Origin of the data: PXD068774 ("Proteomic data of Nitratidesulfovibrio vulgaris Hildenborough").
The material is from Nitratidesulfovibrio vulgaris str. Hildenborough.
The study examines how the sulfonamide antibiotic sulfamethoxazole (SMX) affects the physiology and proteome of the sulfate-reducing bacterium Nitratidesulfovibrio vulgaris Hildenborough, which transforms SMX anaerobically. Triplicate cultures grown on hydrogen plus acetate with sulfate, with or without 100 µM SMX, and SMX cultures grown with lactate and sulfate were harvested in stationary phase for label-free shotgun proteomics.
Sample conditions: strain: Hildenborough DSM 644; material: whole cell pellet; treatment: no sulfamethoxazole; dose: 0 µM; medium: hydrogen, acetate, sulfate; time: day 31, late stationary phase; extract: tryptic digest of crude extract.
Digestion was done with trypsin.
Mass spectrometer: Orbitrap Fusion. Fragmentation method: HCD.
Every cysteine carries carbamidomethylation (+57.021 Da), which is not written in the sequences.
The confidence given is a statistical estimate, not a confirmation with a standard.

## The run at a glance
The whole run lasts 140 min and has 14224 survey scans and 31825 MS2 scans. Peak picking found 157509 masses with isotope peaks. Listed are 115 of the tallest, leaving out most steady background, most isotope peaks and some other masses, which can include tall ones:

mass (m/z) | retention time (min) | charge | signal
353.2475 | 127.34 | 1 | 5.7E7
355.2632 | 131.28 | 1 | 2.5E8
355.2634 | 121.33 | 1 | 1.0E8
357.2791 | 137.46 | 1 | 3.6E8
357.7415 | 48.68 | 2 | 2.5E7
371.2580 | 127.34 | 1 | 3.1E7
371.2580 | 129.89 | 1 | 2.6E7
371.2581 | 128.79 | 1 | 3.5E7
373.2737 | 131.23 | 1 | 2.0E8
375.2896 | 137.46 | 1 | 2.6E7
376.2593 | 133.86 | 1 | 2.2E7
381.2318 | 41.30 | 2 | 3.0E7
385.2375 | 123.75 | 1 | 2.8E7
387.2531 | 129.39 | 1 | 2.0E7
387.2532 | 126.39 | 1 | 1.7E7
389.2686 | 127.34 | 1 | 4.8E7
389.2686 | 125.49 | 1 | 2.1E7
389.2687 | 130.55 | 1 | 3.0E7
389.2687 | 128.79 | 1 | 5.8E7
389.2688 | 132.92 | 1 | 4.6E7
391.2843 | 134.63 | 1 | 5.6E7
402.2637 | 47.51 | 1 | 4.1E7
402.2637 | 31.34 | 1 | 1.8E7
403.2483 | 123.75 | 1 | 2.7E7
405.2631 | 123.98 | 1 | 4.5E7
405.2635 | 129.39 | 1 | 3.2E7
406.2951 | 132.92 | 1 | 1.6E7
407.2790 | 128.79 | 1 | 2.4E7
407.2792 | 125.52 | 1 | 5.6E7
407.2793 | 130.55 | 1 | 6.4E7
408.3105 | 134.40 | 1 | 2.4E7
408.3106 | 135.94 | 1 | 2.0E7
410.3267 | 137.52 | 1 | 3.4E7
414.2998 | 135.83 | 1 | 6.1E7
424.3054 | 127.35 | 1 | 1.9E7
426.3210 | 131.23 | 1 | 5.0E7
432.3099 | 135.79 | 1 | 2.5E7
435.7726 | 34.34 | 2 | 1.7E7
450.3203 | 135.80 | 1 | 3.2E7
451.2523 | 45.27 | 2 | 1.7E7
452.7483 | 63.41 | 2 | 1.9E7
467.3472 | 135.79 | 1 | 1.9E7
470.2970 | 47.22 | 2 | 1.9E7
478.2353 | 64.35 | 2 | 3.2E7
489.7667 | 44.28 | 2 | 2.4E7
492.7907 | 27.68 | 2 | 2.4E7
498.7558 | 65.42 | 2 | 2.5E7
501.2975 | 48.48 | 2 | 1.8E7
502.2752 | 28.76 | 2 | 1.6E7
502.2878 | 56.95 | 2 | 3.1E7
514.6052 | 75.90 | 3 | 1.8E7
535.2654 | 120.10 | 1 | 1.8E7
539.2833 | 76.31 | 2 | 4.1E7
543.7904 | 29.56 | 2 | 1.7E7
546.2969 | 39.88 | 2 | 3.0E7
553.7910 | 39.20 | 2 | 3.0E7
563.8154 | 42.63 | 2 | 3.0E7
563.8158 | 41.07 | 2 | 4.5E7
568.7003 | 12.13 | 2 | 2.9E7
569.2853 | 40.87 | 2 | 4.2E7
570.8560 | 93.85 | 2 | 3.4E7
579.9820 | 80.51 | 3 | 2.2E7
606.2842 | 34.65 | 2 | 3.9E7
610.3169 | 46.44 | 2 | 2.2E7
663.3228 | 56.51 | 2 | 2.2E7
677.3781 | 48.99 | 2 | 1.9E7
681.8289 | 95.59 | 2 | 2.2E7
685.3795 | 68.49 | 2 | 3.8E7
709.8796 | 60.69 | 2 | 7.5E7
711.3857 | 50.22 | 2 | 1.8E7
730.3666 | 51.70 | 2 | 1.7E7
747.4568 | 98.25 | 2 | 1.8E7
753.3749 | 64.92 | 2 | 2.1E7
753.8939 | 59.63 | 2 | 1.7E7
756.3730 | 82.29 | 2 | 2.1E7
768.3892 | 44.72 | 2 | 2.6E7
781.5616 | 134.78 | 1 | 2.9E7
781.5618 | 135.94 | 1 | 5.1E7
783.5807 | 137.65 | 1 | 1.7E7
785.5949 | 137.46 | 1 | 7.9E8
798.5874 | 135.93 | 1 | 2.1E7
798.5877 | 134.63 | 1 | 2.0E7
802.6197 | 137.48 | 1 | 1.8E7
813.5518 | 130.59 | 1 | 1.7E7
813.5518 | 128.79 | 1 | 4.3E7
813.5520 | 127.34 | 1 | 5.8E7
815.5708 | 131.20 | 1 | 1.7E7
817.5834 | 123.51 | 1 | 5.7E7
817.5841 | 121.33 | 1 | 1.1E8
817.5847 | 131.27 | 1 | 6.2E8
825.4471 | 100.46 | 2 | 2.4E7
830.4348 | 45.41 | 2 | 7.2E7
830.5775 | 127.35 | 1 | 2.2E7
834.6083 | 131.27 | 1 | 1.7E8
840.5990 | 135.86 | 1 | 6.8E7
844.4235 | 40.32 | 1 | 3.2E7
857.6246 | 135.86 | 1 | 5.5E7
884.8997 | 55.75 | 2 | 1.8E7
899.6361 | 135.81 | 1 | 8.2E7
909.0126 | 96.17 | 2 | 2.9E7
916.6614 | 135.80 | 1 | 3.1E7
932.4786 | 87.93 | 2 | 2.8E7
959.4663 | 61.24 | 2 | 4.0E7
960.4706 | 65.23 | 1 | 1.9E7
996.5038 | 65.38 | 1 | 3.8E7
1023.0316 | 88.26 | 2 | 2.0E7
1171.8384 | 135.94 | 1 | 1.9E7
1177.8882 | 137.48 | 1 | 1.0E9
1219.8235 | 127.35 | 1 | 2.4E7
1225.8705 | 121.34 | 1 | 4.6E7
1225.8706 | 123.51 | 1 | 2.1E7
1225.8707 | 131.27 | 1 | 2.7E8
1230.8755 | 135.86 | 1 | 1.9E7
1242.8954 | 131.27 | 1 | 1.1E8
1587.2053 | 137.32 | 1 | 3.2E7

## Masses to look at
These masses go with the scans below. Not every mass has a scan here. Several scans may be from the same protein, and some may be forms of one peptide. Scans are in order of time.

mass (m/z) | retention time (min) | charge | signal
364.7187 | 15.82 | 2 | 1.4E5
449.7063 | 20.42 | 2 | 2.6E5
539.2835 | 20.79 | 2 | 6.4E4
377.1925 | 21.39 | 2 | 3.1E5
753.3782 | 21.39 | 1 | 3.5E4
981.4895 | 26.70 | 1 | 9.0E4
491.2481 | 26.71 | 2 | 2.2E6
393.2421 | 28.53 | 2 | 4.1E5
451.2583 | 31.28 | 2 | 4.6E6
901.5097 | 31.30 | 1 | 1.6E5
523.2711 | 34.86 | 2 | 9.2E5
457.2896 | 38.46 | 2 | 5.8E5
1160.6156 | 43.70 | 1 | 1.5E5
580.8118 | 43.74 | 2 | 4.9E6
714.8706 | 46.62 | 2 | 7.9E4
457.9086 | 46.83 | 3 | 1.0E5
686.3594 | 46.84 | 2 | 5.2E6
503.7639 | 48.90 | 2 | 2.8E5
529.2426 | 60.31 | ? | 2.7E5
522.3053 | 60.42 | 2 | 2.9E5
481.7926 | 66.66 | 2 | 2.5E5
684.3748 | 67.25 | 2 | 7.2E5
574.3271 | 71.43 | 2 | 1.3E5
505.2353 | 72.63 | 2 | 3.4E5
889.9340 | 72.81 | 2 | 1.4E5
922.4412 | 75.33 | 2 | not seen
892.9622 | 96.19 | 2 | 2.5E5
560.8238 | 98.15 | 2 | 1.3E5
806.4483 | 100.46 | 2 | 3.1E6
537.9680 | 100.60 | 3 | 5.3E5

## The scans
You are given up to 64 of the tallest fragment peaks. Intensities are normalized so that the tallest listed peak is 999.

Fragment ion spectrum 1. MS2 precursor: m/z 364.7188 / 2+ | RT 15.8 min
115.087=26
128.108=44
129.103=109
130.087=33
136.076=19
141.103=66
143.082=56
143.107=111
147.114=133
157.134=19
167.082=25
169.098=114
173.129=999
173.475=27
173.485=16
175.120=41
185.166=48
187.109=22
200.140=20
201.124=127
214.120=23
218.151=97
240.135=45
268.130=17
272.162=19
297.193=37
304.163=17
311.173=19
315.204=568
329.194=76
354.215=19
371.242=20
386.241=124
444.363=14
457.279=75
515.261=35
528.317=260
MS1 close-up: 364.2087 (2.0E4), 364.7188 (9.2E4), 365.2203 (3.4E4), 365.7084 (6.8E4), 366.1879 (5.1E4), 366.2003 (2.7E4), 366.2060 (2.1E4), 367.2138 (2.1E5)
Peptide call: SLAAAPAK
Assignment confidence: secure
From: Large ribosomal subunit protein uL1 (rplA, Q727D0)
Interpreted peaks: internal-AA-CO 115.09, y1-H2O 129.10, y1-NH3 130.09, internal-AP-CO 141.10, internal-AA 143.08, y1 147.11, internal-AP 169.10, a2 173.13, y2-H2O 200.14, b2 201.12, internal-AAA 214.12, y2 218.15, internal-AAP 240.14, b3 272.16, y3-H2O 297.19, internal-AAAP 311.17, y3 315.20, y4 386.24, y5 457.28, y6 528.32

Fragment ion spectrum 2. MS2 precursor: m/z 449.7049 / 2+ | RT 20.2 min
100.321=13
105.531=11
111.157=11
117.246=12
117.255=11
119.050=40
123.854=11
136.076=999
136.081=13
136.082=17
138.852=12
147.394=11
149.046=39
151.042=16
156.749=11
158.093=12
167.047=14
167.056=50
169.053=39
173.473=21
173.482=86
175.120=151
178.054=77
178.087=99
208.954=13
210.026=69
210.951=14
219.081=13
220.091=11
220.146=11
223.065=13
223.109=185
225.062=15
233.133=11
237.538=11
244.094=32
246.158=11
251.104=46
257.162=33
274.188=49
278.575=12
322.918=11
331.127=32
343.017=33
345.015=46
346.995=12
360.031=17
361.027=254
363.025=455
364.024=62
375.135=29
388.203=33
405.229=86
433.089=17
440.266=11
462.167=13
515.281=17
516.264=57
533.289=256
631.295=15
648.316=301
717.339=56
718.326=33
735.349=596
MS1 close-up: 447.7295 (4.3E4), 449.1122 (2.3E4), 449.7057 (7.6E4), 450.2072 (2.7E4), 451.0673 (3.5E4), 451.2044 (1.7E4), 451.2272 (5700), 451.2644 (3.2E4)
Peptide call: YSDQMVR
Assignment confidence: probable
From: Large ribosomal subunit protein uL1 (rplA, Q727D0)
Interpreted peaks: Imm-Y 136.08, y1-NH3 158.09, y1 175.12, a2 223.11, internal-DQ 244.09, b2 251.10, y2-NH3 257.16, y2 274.19, internal-SDQ 331.13, internal-DQM 375.14, y3-NH3 388.20, y3 405.23, internal-SDQM 462.17, y4-H2O 515.28, y4-NH3 516.26, y4 533.29, y5-NH3 631.30, y5 648.32, y6-H2O 717.34, y6-NH3 718.33, y6 735.35

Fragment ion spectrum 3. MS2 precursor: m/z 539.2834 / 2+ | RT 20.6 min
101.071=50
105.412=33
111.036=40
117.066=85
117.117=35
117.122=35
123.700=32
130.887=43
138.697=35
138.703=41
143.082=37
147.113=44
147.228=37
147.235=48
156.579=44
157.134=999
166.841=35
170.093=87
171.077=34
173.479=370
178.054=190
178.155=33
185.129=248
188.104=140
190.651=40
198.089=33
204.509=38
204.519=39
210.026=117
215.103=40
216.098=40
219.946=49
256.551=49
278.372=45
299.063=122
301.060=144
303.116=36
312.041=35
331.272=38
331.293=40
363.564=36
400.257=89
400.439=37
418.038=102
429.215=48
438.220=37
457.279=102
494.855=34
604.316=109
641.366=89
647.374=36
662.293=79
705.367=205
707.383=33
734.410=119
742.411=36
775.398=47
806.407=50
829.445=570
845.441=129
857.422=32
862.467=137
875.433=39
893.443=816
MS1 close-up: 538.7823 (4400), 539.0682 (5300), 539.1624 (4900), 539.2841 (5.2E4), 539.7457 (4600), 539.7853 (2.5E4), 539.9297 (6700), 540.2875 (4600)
Peptide call: AISTTM(+15.99)GPGVK
Assignment confidence: secure
From: Large ribosomal subunit protein uL1 (rplA, Q727D0)
Interpreted peaks: y1 147.11, a2 157.13, b2 185.13, y4 400.26, y9-H2O++ 438.22, y5 457.28, y6 604.32, y7-CH4SO 641.37, y7 705.37, y8-CH4SO 742.41, y8 806.41, y9-CH4SO 829.45, y9-H2O 875.43, y9 893.44

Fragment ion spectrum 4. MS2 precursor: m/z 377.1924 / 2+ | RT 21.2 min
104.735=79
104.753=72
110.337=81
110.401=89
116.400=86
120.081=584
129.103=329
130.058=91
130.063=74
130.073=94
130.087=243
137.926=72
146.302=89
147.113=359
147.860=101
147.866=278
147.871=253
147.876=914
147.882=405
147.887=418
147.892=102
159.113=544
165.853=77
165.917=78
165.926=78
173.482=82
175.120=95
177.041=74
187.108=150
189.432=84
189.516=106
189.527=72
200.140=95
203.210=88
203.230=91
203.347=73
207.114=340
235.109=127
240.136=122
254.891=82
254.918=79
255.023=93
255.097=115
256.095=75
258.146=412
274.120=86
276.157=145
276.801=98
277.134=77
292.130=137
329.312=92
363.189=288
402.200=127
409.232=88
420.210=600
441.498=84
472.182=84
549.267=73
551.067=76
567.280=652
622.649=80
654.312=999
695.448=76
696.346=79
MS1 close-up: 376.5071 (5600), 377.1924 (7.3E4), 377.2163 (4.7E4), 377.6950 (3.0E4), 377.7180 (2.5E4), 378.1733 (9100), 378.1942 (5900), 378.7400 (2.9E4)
Peptide call: VSFGSEK
Assignment confidence: secure
From: Large ribosomal subunit protein uL1 (rplA, Q727D0)
Interpreted peaks: Imm-F 120.08, y1-H2O 129.10, y1-NH3 130.09, y1 147.11, a2 159.11, b2 187.11, internal-SF-CO 207.11, internal-SF 235.11, y2-H2O 258.15, internal-SFG-H2O 274.12, y2 276.16, internal-SFG 292.13, y3 363.19, y4-H2O 402.20, y4 420.21, y5-H2O 549.27, y5 567.28, y6 654.31

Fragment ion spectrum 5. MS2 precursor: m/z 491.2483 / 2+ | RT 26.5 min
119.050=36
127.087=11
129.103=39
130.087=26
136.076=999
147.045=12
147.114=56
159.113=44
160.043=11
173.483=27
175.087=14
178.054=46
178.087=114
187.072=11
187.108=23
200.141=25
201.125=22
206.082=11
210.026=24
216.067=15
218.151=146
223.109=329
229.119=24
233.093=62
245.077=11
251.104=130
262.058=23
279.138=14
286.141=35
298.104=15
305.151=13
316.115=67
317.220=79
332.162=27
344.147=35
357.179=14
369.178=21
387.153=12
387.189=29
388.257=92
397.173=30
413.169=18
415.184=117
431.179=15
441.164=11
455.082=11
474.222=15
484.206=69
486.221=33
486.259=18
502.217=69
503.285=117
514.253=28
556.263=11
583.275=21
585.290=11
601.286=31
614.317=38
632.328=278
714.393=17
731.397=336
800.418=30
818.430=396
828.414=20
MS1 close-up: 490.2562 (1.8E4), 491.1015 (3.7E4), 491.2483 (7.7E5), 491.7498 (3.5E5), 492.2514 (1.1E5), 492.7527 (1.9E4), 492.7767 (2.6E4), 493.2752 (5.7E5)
Peptide call: YSVEDAVAK
Assignment confidence: secure
From: Large ribosomal subunit protein uL1 (rplA, Q727D0)
Interpreted peaks: y1-H2O 129.10, y1-NH3 130.09, Imm-Y 136.08, y1 147.11, internal-SV-CO 159.11, internal-DA 187.07, internal-SV 187.11, y2-H2O 200.14, y2-NH3 201.13, y2 218.15, a2 223.11, internal-VE 229.12, b2-H2O 233.09, internal-ED 245.08, b2 251.10, internal-DAV 286.14, internal-EDA-H2O 298.10, internal-EDA 316.12, y3 317.22, b3-H2O 332.16, internal-VED 344.15, internal-DAVA 357.18, y4 388.26, internal-VEDA 415.18, internal-SVED 431.18, y5-NH3 486.26, y5 503.29, y6-H2O 614.32, y6 632.33, y7 731.40, y8-H2O 800.42, y8 818.43

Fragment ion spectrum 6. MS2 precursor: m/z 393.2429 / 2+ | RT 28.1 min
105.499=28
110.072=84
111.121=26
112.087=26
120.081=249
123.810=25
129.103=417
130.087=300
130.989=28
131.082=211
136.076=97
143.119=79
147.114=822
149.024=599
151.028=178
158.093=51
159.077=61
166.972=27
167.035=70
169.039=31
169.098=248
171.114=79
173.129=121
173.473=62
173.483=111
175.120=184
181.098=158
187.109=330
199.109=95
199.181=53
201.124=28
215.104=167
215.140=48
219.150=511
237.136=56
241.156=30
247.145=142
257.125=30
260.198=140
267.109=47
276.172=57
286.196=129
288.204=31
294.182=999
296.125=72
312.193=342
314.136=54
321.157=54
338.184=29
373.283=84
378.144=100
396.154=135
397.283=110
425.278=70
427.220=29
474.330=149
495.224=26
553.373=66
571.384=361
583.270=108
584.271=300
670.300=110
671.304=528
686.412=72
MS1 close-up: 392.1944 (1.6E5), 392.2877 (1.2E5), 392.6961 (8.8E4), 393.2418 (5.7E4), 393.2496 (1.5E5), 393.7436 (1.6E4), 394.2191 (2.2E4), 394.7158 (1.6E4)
Peptide call: VDPTLIK
Assignment confidence: secure
From: Large ribosomal subunit protein uL1 (rplA, Q727D0)
Interpreted peaks: y1-H2O 129.10, y1-NH3 130.09, y1 147.11, a2 187.11, b2 215.10, y2 260.20, y5++ 286.20, internal-PTL-H2O 294.18, internal-DPT-H2O 296.13, internal-PTL 312.19, internal-DPT 314.14, y3 373.28, internal-PTLI 425.28, internal-DPTL 427.22, y4 474.33, y5-H2O 553.37, y5 571.38, y6 686.41

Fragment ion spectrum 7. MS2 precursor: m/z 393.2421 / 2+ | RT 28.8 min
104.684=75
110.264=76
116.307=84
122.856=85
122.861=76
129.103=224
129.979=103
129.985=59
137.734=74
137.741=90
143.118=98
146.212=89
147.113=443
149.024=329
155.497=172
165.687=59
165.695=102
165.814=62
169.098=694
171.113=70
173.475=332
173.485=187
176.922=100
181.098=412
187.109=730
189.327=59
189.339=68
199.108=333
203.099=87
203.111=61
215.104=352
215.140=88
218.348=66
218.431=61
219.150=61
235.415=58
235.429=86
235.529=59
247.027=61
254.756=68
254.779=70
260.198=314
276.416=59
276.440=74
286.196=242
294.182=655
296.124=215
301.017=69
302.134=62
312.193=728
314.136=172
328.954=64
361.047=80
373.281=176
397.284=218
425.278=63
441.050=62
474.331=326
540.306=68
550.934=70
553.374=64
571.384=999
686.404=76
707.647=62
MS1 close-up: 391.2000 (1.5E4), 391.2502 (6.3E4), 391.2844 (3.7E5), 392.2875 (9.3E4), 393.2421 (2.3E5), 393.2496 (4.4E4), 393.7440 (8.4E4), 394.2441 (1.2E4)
Same precursor as scan 6. The peaks in common include that scan's b2, y1, y2, y3, y4, y5, y5++ and y6.
Peptide call: VDPTLIK
Assignment confidence: secure
From: Large ribosomal subunit protein uL1 (rplA, Q727D0)
Interpreted peaks: y1-H2O 129.10, y1 147.11, a2 187.11, b2 215.10, y2 260.20, y5++ 286.20, internal-PTL-H2O 294.18, internal-DPT-H2O 296.12, internal-PTL 312.19, internal-DPT 314.14, y3 373.28, internal-PTLI 425.28, y4 474.33, y5-H2O 553.37, y5 571.38, y6 686.40

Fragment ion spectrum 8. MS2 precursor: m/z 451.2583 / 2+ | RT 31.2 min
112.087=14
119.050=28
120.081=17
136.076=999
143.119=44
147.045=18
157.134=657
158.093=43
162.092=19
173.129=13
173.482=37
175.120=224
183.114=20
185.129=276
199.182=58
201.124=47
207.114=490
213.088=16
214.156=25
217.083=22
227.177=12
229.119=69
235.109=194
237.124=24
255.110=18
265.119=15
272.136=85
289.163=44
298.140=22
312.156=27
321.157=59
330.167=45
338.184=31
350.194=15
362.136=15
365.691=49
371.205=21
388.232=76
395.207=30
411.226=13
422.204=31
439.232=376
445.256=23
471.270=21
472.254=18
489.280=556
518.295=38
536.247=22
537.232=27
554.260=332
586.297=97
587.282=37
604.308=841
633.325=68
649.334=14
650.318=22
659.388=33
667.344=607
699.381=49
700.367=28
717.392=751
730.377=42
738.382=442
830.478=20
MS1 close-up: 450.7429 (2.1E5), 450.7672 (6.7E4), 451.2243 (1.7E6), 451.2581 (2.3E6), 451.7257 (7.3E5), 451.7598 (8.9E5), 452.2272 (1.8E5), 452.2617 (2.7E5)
Peptide call: ALIDTVNR
Assignment confidence: secure
From: Large ribosomal subunit protein uL1 (rplA, Q727D0)
Interpreted peaks: Imm-R-NH3 112.09, a2 157.13, y1-NH3 158.09, internal-TV-CO 173.13, y1 175.12, internal-TV-H2O 183.11, b2 185.13, internal-LI-CO 199.18, internal-TV 201.12, internal-DT 217.08, internal-LI 227.18, internal-ID 229.12, y2-NH3 272.14, y2 289.16, internal-IDT-H2O 312.16, internal-IDT 330.17, y6-H2O++ 350.19, y3-NH3 371.21, y3 388.23, y4-H2O 471.27, y4-NH3 472.25, y4 489.28, y5-H2O 586.30, y5-NH3 587.28, y5 604.31, y6-H2O 699.38, y6-NH3 700.37, y6 717.39, y7 830.48
Probably co-isolated: YALDTYR [z=2] - b2 235.11, y2 338.18, y3 439.23, y4 554.26, y5 667.34, y6 738.38

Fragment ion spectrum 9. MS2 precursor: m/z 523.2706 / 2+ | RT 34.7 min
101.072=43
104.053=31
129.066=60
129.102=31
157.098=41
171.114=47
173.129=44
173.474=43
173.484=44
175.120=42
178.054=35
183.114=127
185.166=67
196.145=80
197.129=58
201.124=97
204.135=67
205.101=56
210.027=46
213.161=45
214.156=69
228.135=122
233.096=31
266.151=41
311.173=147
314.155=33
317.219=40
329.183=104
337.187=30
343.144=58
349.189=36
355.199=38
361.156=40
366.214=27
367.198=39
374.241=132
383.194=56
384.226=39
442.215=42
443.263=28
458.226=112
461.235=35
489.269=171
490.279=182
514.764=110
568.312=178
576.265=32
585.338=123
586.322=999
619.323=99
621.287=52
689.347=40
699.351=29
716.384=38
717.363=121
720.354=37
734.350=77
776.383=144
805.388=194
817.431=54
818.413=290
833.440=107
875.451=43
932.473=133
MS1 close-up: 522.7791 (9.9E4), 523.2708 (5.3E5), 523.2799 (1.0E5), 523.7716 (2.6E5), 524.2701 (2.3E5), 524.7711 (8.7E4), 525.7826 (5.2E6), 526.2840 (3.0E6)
Peptide call: GAVTMPN(+0.98)GLGK
Assignment confidence: secure
From: Large ribosomal subunit protein uL1 (rplA, Q727D0)
Interpreted peaks: a2 101.07, Imm-M 104.05, b2 129.07, y1-H2O 129.10, internal-AV 171.11, internal-VT-CO 173.13, internal-VT-H2O 183.11, internal-VT 201.12, y2 204.14, internal-TM-CO 205.10, b3 228.14, internal-TM 233.10, b4-H2O 311.17, y3 317.22, b4 329.18, y4 374.24, internal-PN(+0.98)GL 383.19, b5-H2O 442.22, y5 489.27, parent-NH3++ 514.76, y6 586.32, y7 717.36, y8 818.41

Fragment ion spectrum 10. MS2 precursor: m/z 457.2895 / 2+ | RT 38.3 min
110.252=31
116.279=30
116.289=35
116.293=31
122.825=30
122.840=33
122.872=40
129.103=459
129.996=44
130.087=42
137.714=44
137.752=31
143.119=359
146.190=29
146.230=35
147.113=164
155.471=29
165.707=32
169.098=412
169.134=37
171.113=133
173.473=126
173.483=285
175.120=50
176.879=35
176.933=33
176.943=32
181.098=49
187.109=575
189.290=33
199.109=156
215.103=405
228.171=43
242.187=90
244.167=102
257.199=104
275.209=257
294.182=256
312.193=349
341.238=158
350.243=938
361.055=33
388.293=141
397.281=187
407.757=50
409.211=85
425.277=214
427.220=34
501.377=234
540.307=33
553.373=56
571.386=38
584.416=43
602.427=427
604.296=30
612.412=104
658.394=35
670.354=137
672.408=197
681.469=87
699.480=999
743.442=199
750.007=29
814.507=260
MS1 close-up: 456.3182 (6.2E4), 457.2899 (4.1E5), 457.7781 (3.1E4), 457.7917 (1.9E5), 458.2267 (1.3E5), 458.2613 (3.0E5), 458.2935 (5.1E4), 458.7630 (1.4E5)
Compared with scan 6, this peptide measures about 128.09 Da heavier. Shared peaks include scan 6's b2 and y1. Moved by the same mass, divided by the ion's charge: scan 6's y2 to 388.29 (y3 here), y3 to 501.38 (y4 here), y4 to 602.43 (y5 here), y5 to 699.48 (y6 here), y5++ to 350.24 (y6++ here).
Peptide call: VDPTLIKK
Assignment confidence: secure
From: Large ribosomal subunit protein uL1 (rplA, Q727D0)
Interpreted peaks: y1-H2O 129.10, y1-NH3 130.09, y1 147.11, internal-PT-CO 171.11, internal-PT-H2O 181.10, a2 187.11, internal-PT 199.11, b2 215.10, internal-IK 242.19, y2-H2O 257.20, y2 275.21, internal-PTL-H2O 294.18, internal-PTL 312.19, y6-H2O++ 341.24, y6++ 350.24, y3 388.29, y7++ 407.76, internal-PTLI 425.28, internal-DPTL 427.22, y4 501.38, internal-PTLIK 553.37, y5-H2O 584.42, y5 602.43, y6-H2O 681.47, y6 699.48, y7 814.51

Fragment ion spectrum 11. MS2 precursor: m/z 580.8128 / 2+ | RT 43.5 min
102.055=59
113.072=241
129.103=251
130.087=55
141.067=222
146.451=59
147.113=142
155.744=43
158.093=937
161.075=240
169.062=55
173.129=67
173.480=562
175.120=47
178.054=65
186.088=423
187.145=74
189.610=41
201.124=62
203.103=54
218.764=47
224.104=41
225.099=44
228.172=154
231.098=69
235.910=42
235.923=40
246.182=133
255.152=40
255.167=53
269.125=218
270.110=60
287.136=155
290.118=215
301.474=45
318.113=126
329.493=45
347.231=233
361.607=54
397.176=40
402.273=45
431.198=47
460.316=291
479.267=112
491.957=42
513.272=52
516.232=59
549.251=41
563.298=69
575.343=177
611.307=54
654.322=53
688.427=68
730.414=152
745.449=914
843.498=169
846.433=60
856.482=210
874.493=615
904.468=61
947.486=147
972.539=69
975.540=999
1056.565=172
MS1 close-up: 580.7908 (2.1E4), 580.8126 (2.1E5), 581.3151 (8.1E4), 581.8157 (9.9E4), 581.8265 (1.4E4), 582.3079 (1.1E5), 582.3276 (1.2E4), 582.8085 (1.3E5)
Peptide call: NATEGLDLTVK
Assignment confidence: secure
From: Large ribosomal subunit protein uL1 (rplA, Q727D0)
Interpreted peaks: Imm-E 102.06, y1-H2O 129.10, y1-NH3 130.09, y1 147.11, a2 158.09, b2-NH3 169.06, internal-TV-CO 173.13, b2 186.09, internal-TV 201.12, internal-TE-CO 203.10, y2-H2O 228.17, internal-TE 231.10, y2 246.18, b3-H2O 269.13, b3-NH3 270.11, b3 287.14, y3 347.23, y4 460.32, y9-H2O++ 479.27, y5 575.34, y6 688.43, y7 745.45, y8-H2O 856.48, y8 874.49, y9 975.54

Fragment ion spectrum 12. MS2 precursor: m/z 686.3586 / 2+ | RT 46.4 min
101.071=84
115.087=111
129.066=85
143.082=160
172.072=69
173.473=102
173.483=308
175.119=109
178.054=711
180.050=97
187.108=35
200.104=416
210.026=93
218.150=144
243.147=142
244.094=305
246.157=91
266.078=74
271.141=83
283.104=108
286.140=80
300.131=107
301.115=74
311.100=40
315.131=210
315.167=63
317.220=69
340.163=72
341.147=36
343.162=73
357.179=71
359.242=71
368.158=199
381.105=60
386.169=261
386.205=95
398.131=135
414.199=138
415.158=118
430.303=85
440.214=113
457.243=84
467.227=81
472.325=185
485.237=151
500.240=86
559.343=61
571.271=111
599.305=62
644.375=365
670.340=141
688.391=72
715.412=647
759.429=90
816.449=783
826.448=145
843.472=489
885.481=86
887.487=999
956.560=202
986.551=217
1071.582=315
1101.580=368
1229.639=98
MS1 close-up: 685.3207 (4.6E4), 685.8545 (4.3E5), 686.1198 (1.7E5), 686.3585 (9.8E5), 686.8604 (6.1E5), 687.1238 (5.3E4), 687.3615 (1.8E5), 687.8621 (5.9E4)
Peptide call: AAGADVAGAEELVAK
Assignment confidence: secure
From: Large ribosomal subunit protein uL1 (rplA, Q727D0)
Interpreted peaks: a2 115.09, b2 143.08, b3 200.10, y2 218.15, a4 243.15, internal-GAD 244.09, b4 271.14, internal-ADV 286.14, internal-AGAD 315.13, y3 317.22, internal-GADV 343.16, internal-ADVA 357.18, b5-H2O 368.16, b5 386.17, y4 430.30, a6 457.24, b6-H2O 467.23, b6 485.24, y5 559.34, y6 688.39, y7 759.43, y8 816.45, y9 887.49, y10 986.55, y11 1101.58, y13 1229.64
Probably co-isolated: NGQDLQAGDIIAR [z=2] - b2 172.07, y1 175.12, y2 246.16, b3 300.13, y3 359.24, b4 415.16, y4 472.33, y6 644.38, y7 715.41, y8 843.47, y9 956.56, y10 1071.58

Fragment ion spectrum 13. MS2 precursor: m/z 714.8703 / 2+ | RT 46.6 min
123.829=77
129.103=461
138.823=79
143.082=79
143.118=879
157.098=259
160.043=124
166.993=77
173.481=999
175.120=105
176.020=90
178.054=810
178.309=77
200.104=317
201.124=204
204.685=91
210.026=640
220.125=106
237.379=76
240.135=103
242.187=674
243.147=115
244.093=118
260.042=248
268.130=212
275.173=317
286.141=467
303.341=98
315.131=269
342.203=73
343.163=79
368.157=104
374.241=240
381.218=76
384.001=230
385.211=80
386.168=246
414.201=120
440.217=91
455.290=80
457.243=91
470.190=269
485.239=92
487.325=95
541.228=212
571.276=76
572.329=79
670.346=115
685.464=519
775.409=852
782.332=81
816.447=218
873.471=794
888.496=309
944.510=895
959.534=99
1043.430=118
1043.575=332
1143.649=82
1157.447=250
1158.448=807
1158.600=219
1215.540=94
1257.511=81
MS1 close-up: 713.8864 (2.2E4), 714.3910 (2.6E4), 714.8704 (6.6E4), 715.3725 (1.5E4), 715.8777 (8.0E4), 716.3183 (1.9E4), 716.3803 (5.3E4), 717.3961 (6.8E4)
Peptide call: unknown

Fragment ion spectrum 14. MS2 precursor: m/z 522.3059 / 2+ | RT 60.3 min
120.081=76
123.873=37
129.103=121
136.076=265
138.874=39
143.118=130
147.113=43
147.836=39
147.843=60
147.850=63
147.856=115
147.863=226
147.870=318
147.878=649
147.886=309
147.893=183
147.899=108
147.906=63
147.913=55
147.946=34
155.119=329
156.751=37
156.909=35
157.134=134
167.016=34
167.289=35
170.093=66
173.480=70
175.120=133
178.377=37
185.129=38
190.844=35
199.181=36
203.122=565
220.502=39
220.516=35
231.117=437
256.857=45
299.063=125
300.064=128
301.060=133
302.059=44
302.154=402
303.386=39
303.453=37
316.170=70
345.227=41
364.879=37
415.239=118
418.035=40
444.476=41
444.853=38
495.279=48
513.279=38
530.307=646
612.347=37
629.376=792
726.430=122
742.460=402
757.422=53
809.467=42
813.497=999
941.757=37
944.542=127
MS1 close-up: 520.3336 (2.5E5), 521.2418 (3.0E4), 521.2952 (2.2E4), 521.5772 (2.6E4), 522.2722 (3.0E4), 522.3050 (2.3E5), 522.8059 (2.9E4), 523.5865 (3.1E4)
Peptide call: VMALVGQIGR
Assignment confidence: secure
From: Large ribosomal subunit protein uL1 (rplA, Q727D0)
Interpreted peaks: internal-AL-CO 157.13, y1 175.12, internal-AL 185.13, a2 203.12, b2 231.12, b3 302.15, internal-MAL 316.17, y3 345.23, b4 415.24, y5-NH3 513.28, y5 530.31, y6-NH3 612.35, y6 629.38, y7 742.46, y8 813.50, y9 944.54

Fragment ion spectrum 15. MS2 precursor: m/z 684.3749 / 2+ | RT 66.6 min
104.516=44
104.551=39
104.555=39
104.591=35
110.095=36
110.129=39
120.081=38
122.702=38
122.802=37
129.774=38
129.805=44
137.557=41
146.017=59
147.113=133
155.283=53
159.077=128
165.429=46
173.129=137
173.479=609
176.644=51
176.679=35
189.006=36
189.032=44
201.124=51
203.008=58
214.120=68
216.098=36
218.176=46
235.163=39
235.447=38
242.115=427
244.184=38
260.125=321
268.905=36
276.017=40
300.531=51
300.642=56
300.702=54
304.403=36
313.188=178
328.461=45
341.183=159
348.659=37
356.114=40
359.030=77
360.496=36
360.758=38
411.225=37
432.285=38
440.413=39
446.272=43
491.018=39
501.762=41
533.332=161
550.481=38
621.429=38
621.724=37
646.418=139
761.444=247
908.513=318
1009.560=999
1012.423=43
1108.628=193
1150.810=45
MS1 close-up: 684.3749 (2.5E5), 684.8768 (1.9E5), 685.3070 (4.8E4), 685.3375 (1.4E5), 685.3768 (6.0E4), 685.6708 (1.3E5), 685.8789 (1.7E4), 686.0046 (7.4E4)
Peptide call: TGTVTFDITTAIK
Assignment confidence: secure
From: Large ribosomal subunit protein uL1 (rplA, Q727D0)
Interpreted peaks: Imm-F 120.08, y1 147.11, b2 159.08, internal-TV-CO 173.13, internal-TV 201.12, b3-H2O 242.12, b3 260.13, b4-H2O 341.18, y4 432.29, y5 533.33, y6 646.42, y7 761.44, y8 908.51, y9 1009.56, y10 1108.63

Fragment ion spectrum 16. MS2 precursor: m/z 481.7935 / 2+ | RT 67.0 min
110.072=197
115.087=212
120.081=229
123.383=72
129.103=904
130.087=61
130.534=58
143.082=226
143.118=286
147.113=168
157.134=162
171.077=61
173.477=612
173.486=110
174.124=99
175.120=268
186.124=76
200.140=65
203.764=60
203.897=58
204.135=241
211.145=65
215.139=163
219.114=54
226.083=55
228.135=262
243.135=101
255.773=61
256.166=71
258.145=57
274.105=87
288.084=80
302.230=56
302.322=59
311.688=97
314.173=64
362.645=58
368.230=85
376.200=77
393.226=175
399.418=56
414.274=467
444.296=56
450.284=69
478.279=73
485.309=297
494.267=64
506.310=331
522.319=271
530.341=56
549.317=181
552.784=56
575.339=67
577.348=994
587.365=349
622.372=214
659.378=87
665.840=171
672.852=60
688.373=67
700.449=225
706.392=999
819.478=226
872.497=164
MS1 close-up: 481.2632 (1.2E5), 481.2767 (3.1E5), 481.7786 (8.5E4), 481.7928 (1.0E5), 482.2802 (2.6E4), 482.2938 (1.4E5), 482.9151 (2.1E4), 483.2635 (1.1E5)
Peptide call: AGVLHAPLGK
Assignment confidence: secure
From: Large ribosomal subunit protein uL1 (rplA, Q727D0)
Interpreted peaks: Imm-H 110.07, y1-H2O 129.10, y1-NH3 130.09, y1 147.11, y2-H2O 186.12, a3 200.14, y2 204.14, b3 228.14, y6++ 311.69, y7++ 368.23, y4 414.27, a5 450.28, b5 478.28, y5 485.31, b6 549.32, y6 622.37
Probably co-isolated: AAIEALFAR [z=2] - b2 143.08, y1 175.12, b3 256.17, y3 393.23, y4 506.31, y5 577.35, y6 706.39, y7 819.48

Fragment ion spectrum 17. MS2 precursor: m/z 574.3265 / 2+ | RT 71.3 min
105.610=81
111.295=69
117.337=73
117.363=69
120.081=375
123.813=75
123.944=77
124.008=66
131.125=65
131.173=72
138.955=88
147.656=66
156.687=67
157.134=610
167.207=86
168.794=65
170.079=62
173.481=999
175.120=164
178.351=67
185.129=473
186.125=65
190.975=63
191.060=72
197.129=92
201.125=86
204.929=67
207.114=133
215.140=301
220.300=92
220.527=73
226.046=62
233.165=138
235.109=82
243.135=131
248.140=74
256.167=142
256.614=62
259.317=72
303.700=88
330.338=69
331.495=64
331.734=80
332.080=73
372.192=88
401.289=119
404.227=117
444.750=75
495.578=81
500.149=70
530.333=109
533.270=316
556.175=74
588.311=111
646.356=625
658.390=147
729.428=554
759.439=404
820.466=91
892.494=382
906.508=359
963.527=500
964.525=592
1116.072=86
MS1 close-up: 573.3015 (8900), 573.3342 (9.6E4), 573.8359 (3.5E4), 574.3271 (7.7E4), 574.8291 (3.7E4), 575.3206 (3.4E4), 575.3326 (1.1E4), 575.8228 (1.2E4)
Peptide call: ALAYAQELLR
Assignment confidence: secure
From: Uncharacterized protein (DVU_0939, Q72DJ0)
Interpreted peaks: a2 157.13, y1 175.12, b2 185.13, b3 256.17, y3 401.29, y4 530.33, y5 658.39, y6 729.43, y7 892.49, y8 963.53, y8 isotope 964.53

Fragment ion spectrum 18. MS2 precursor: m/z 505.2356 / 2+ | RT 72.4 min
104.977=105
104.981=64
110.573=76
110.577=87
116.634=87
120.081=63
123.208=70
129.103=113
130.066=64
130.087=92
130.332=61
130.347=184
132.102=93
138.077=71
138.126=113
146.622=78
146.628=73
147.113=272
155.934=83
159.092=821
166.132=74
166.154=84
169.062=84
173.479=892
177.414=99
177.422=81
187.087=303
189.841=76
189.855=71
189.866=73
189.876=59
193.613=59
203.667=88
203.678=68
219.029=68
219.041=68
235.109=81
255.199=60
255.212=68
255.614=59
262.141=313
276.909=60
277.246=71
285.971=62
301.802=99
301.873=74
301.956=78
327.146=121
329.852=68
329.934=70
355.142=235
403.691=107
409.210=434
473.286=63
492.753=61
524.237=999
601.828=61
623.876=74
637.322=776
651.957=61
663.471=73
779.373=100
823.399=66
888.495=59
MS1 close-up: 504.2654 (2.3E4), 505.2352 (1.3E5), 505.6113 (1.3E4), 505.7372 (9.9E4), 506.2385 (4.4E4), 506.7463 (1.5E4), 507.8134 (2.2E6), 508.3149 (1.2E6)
Peptide call: EGWLDFDK
Assignment confidence: secure
From: Large ribosomal subunit protein uL1 (rplA, Q727D0)
Interpreted peaks: Imm-F 120.08, y1-H2O 129.10, y1-NH3 130.09, y1 147.11, Imm-W 159.09, b2-H2O 169.06, y2 262.14, b3-H2O 355.14, y6-NH3++ 403.69, y3 409.21, y4 524.24, y5 637.32, y6 823.40

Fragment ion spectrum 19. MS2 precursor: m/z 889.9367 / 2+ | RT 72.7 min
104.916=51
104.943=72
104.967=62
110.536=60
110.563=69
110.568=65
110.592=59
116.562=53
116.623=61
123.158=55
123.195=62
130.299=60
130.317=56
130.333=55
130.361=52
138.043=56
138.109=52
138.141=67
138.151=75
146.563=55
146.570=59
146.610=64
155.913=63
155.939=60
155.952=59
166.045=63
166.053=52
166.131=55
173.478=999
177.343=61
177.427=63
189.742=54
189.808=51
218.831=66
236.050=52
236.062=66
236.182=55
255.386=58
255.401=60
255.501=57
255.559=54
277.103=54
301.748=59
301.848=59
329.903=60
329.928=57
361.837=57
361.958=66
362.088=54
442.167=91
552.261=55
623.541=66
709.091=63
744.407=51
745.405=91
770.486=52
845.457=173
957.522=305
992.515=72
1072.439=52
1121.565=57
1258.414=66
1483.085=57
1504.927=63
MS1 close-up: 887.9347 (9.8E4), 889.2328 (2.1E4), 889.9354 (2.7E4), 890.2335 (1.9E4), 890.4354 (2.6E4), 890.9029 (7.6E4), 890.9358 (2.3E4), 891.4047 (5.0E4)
Peptide call: SLEQEAEFTPEPFVR
Assignment confidence: probable
From: Uncharacterized protein (DVU_0939, Q72DJ0)
Interpreted peaks: y6 744.41, y7 845.46, y8 992.52, y9 1121.57

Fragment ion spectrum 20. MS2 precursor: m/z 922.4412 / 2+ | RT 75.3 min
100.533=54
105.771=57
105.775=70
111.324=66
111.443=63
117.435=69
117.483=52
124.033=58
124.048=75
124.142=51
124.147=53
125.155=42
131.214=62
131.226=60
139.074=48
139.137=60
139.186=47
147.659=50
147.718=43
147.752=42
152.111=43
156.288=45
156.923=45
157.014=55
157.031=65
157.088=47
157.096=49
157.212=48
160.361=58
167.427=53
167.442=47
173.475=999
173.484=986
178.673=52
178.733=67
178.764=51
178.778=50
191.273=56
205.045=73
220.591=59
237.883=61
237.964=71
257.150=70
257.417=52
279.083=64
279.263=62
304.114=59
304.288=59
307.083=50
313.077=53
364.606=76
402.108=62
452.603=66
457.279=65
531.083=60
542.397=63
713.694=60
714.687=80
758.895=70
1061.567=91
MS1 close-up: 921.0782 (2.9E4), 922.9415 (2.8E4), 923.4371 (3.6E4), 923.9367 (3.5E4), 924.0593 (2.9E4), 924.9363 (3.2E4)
Peptide call: GTYMQAMAISTTMGPGVK
Assignment confidence: uncertain
From: Large ribosomal subunit protein uL1 (rplA, Q727D0), if the peptide is right
Interpreted peaks: y5 457.28, y11 1061.57

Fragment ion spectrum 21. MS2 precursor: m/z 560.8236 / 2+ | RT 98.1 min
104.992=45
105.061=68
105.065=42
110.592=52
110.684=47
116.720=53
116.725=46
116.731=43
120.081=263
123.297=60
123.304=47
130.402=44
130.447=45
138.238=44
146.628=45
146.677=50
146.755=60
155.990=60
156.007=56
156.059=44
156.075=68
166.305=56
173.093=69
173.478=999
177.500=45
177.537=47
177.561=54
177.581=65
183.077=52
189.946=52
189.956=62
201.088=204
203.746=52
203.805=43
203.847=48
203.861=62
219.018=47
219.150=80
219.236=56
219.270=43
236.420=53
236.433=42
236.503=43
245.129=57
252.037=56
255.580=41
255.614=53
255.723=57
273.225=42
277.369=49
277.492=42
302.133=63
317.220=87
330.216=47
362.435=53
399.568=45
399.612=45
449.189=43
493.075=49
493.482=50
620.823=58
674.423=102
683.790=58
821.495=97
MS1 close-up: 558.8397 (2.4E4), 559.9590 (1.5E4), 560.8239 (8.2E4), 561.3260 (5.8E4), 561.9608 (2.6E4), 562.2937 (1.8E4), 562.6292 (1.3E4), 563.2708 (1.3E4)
Peptide call: EAVFLPFLGK
Assignment confidence: probable
From: Acyltransferase, putative (DVU_1673, Q72BG3)
Interpreted peaks: Imm-F 120.08, a2 173.09, b2-H2O 183.08, b2 201.09, y3 317.22, y6 674.42, y7 821.50

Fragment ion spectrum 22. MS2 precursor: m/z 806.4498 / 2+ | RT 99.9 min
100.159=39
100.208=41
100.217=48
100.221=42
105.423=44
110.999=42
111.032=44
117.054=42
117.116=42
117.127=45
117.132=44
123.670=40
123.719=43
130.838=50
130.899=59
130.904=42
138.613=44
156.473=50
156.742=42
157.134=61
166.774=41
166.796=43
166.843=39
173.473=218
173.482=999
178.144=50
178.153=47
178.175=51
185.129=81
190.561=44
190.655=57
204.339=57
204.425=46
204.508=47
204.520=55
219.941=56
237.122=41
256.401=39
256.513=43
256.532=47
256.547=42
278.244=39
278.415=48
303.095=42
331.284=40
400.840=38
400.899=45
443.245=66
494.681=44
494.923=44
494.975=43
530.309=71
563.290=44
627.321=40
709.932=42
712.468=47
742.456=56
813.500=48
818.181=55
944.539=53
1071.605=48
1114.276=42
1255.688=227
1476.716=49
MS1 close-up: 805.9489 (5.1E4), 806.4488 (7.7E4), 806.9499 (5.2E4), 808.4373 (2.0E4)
Compared with scan 14, this peptide measures about 568.29 Da heavier. The peaks in common include that scan's y5, y7, y8 and y9.
Peptide call: AIATPDVMALVGQIGR
Assignment confidence: probable
From: Large ribosomal subunit protein uL1 (rplA, Q727D0)
Interpreted peaks: a2 157.13, b2 185.13, y5 530.31, y7 742.46, y8 813.50, y9 944.54, y12 1255.69

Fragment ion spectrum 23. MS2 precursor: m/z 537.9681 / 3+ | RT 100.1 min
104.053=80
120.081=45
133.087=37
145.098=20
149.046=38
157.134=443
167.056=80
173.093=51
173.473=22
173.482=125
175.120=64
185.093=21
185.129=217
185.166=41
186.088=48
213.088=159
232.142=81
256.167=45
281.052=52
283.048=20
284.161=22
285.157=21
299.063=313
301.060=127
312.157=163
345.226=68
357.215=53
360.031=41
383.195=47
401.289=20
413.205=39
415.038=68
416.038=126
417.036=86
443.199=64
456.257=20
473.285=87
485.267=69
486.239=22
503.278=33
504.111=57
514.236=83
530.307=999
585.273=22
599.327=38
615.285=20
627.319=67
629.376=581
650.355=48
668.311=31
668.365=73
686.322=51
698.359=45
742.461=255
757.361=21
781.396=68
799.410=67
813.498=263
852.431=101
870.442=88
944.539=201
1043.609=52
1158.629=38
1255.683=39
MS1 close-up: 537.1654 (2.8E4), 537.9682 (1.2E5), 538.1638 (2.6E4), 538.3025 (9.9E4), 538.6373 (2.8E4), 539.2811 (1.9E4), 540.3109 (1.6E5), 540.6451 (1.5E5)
Same neutral mass as scan 22, in a different charge state and at about the same time. Recurring here: scan 22's b2, y5, y7, y8, y9 and y12.
Peptide call: AIATPDVMALVGQIGR
Assignment confidence: secure
From: Large ribosomal subunit protein uL1 (rplA, Q727D0)
Interpreted peaks: Imm-M 104.05, internal-AT-CO 145.10, a2 157.13, internal-AT 173.09, y1 175.12, internal-PD-CO 185.09, b2 185.13, internal-GQ 186.09, internal-PD 213.09, y2 232.14, b3 256.17, internal-VGQ 285.16, internal-PDV 312.16, y3 345.23, b4 357.22, internal-TPDV 413.21, internal-PDVM 443.20, y4-NH3 456.26, y4 473.29, internal-PDVMA 514.24, y5 530.31, internal-PDVMAL 627.32, y6 629.38, b7-H2O 650.36, b7 668.37, y7 742.46, b8-H2O 781.40, b8 799.41, y8 813.50, b9-H2O 852.43, b9 870.44, y9 944.54, y10 1043.61, y11 1158.63, y12 1255.68

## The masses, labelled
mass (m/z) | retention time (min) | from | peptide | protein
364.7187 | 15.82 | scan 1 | SLAAAPAK | rplA
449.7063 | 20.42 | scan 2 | YSDQMVR | rplA
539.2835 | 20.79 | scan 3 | AISTTM(+15.99)GPGVK | rplA
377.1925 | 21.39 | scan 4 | VSFGSEK | rplA
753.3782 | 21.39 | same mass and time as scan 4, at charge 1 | VSFGSEK | rplA
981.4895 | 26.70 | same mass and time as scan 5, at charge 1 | YSVEDAVAK | rplA
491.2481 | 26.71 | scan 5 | YSVEDAVAK | rplA
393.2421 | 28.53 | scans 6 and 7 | VDPTLIK | rplA
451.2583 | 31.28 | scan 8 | ALIDTVNR | rplA
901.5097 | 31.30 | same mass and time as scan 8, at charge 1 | ALIDTVNR | rplA
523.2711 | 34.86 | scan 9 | GAVTMPN(+0.98)GLGK | rplA
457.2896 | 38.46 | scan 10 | VDPTLIKK | rplA
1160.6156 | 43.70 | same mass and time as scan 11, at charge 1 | NATEGLDLTVK | rplA
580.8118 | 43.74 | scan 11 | NATEGLDLTVK | rplA
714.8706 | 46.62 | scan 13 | unknown | -
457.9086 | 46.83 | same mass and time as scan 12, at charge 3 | AAGADVAGAEELVAK | rplA
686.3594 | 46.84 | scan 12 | AAGADVAGAEELVAK | rplA
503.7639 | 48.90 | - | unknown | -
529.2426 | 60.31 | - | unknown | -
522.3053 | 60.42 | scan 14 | VMALVGQIGR | rplA
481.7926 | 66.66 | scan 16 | AGVLHAPLGK | rplA
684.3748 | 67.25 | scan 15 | TGTVTFDITTAIK | rplA
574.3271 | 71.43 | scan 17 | ALAYAQELLR | Uncharacterized protein (Q72DJ0)
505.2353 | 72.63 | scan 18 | EGWLDFDK | rplA
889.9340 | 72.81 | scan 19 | SLEQEAEFTPEPFVR | Uncharacterized protein (Q72DJ0)
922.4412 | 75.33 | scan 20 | GTYMQAMAISTTMGPGVK (uncertain) | rplA, if the peptide is right
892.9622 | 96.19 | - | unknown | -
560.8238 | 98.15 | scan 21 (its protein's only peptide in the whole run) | EAVFLPFLGK | Acyltransferase, putative (Q72BG3) (rests on one peptide)
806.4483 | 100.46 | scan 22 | AIATPDVMALVGQIGR | rplA
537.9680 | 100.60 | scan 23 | AIATPDVMALVGQIGR | rplA

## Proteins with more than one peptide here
- Scans 1, 2, 3, 4, 5, 6, 7, 8, 9, 10, 11, 12, 14, 15, 16, 18, 22 and 23: 16 peptides of Large ribosomal subunit protein uL1 (rplA, Q727D0). These scans cover residues 10-37, 54-71, 89-103, 106-129, 142-154, 168-184, 191-198 and 213-231 of its 235 residues. Scan 20 may belong here too.
- Scans 17 and 19: 2 peptides of Uncharacterized protein (DVU_0939, Q72DJ0). These scans cover residues 37-51 and 123-132 of its 249 residues.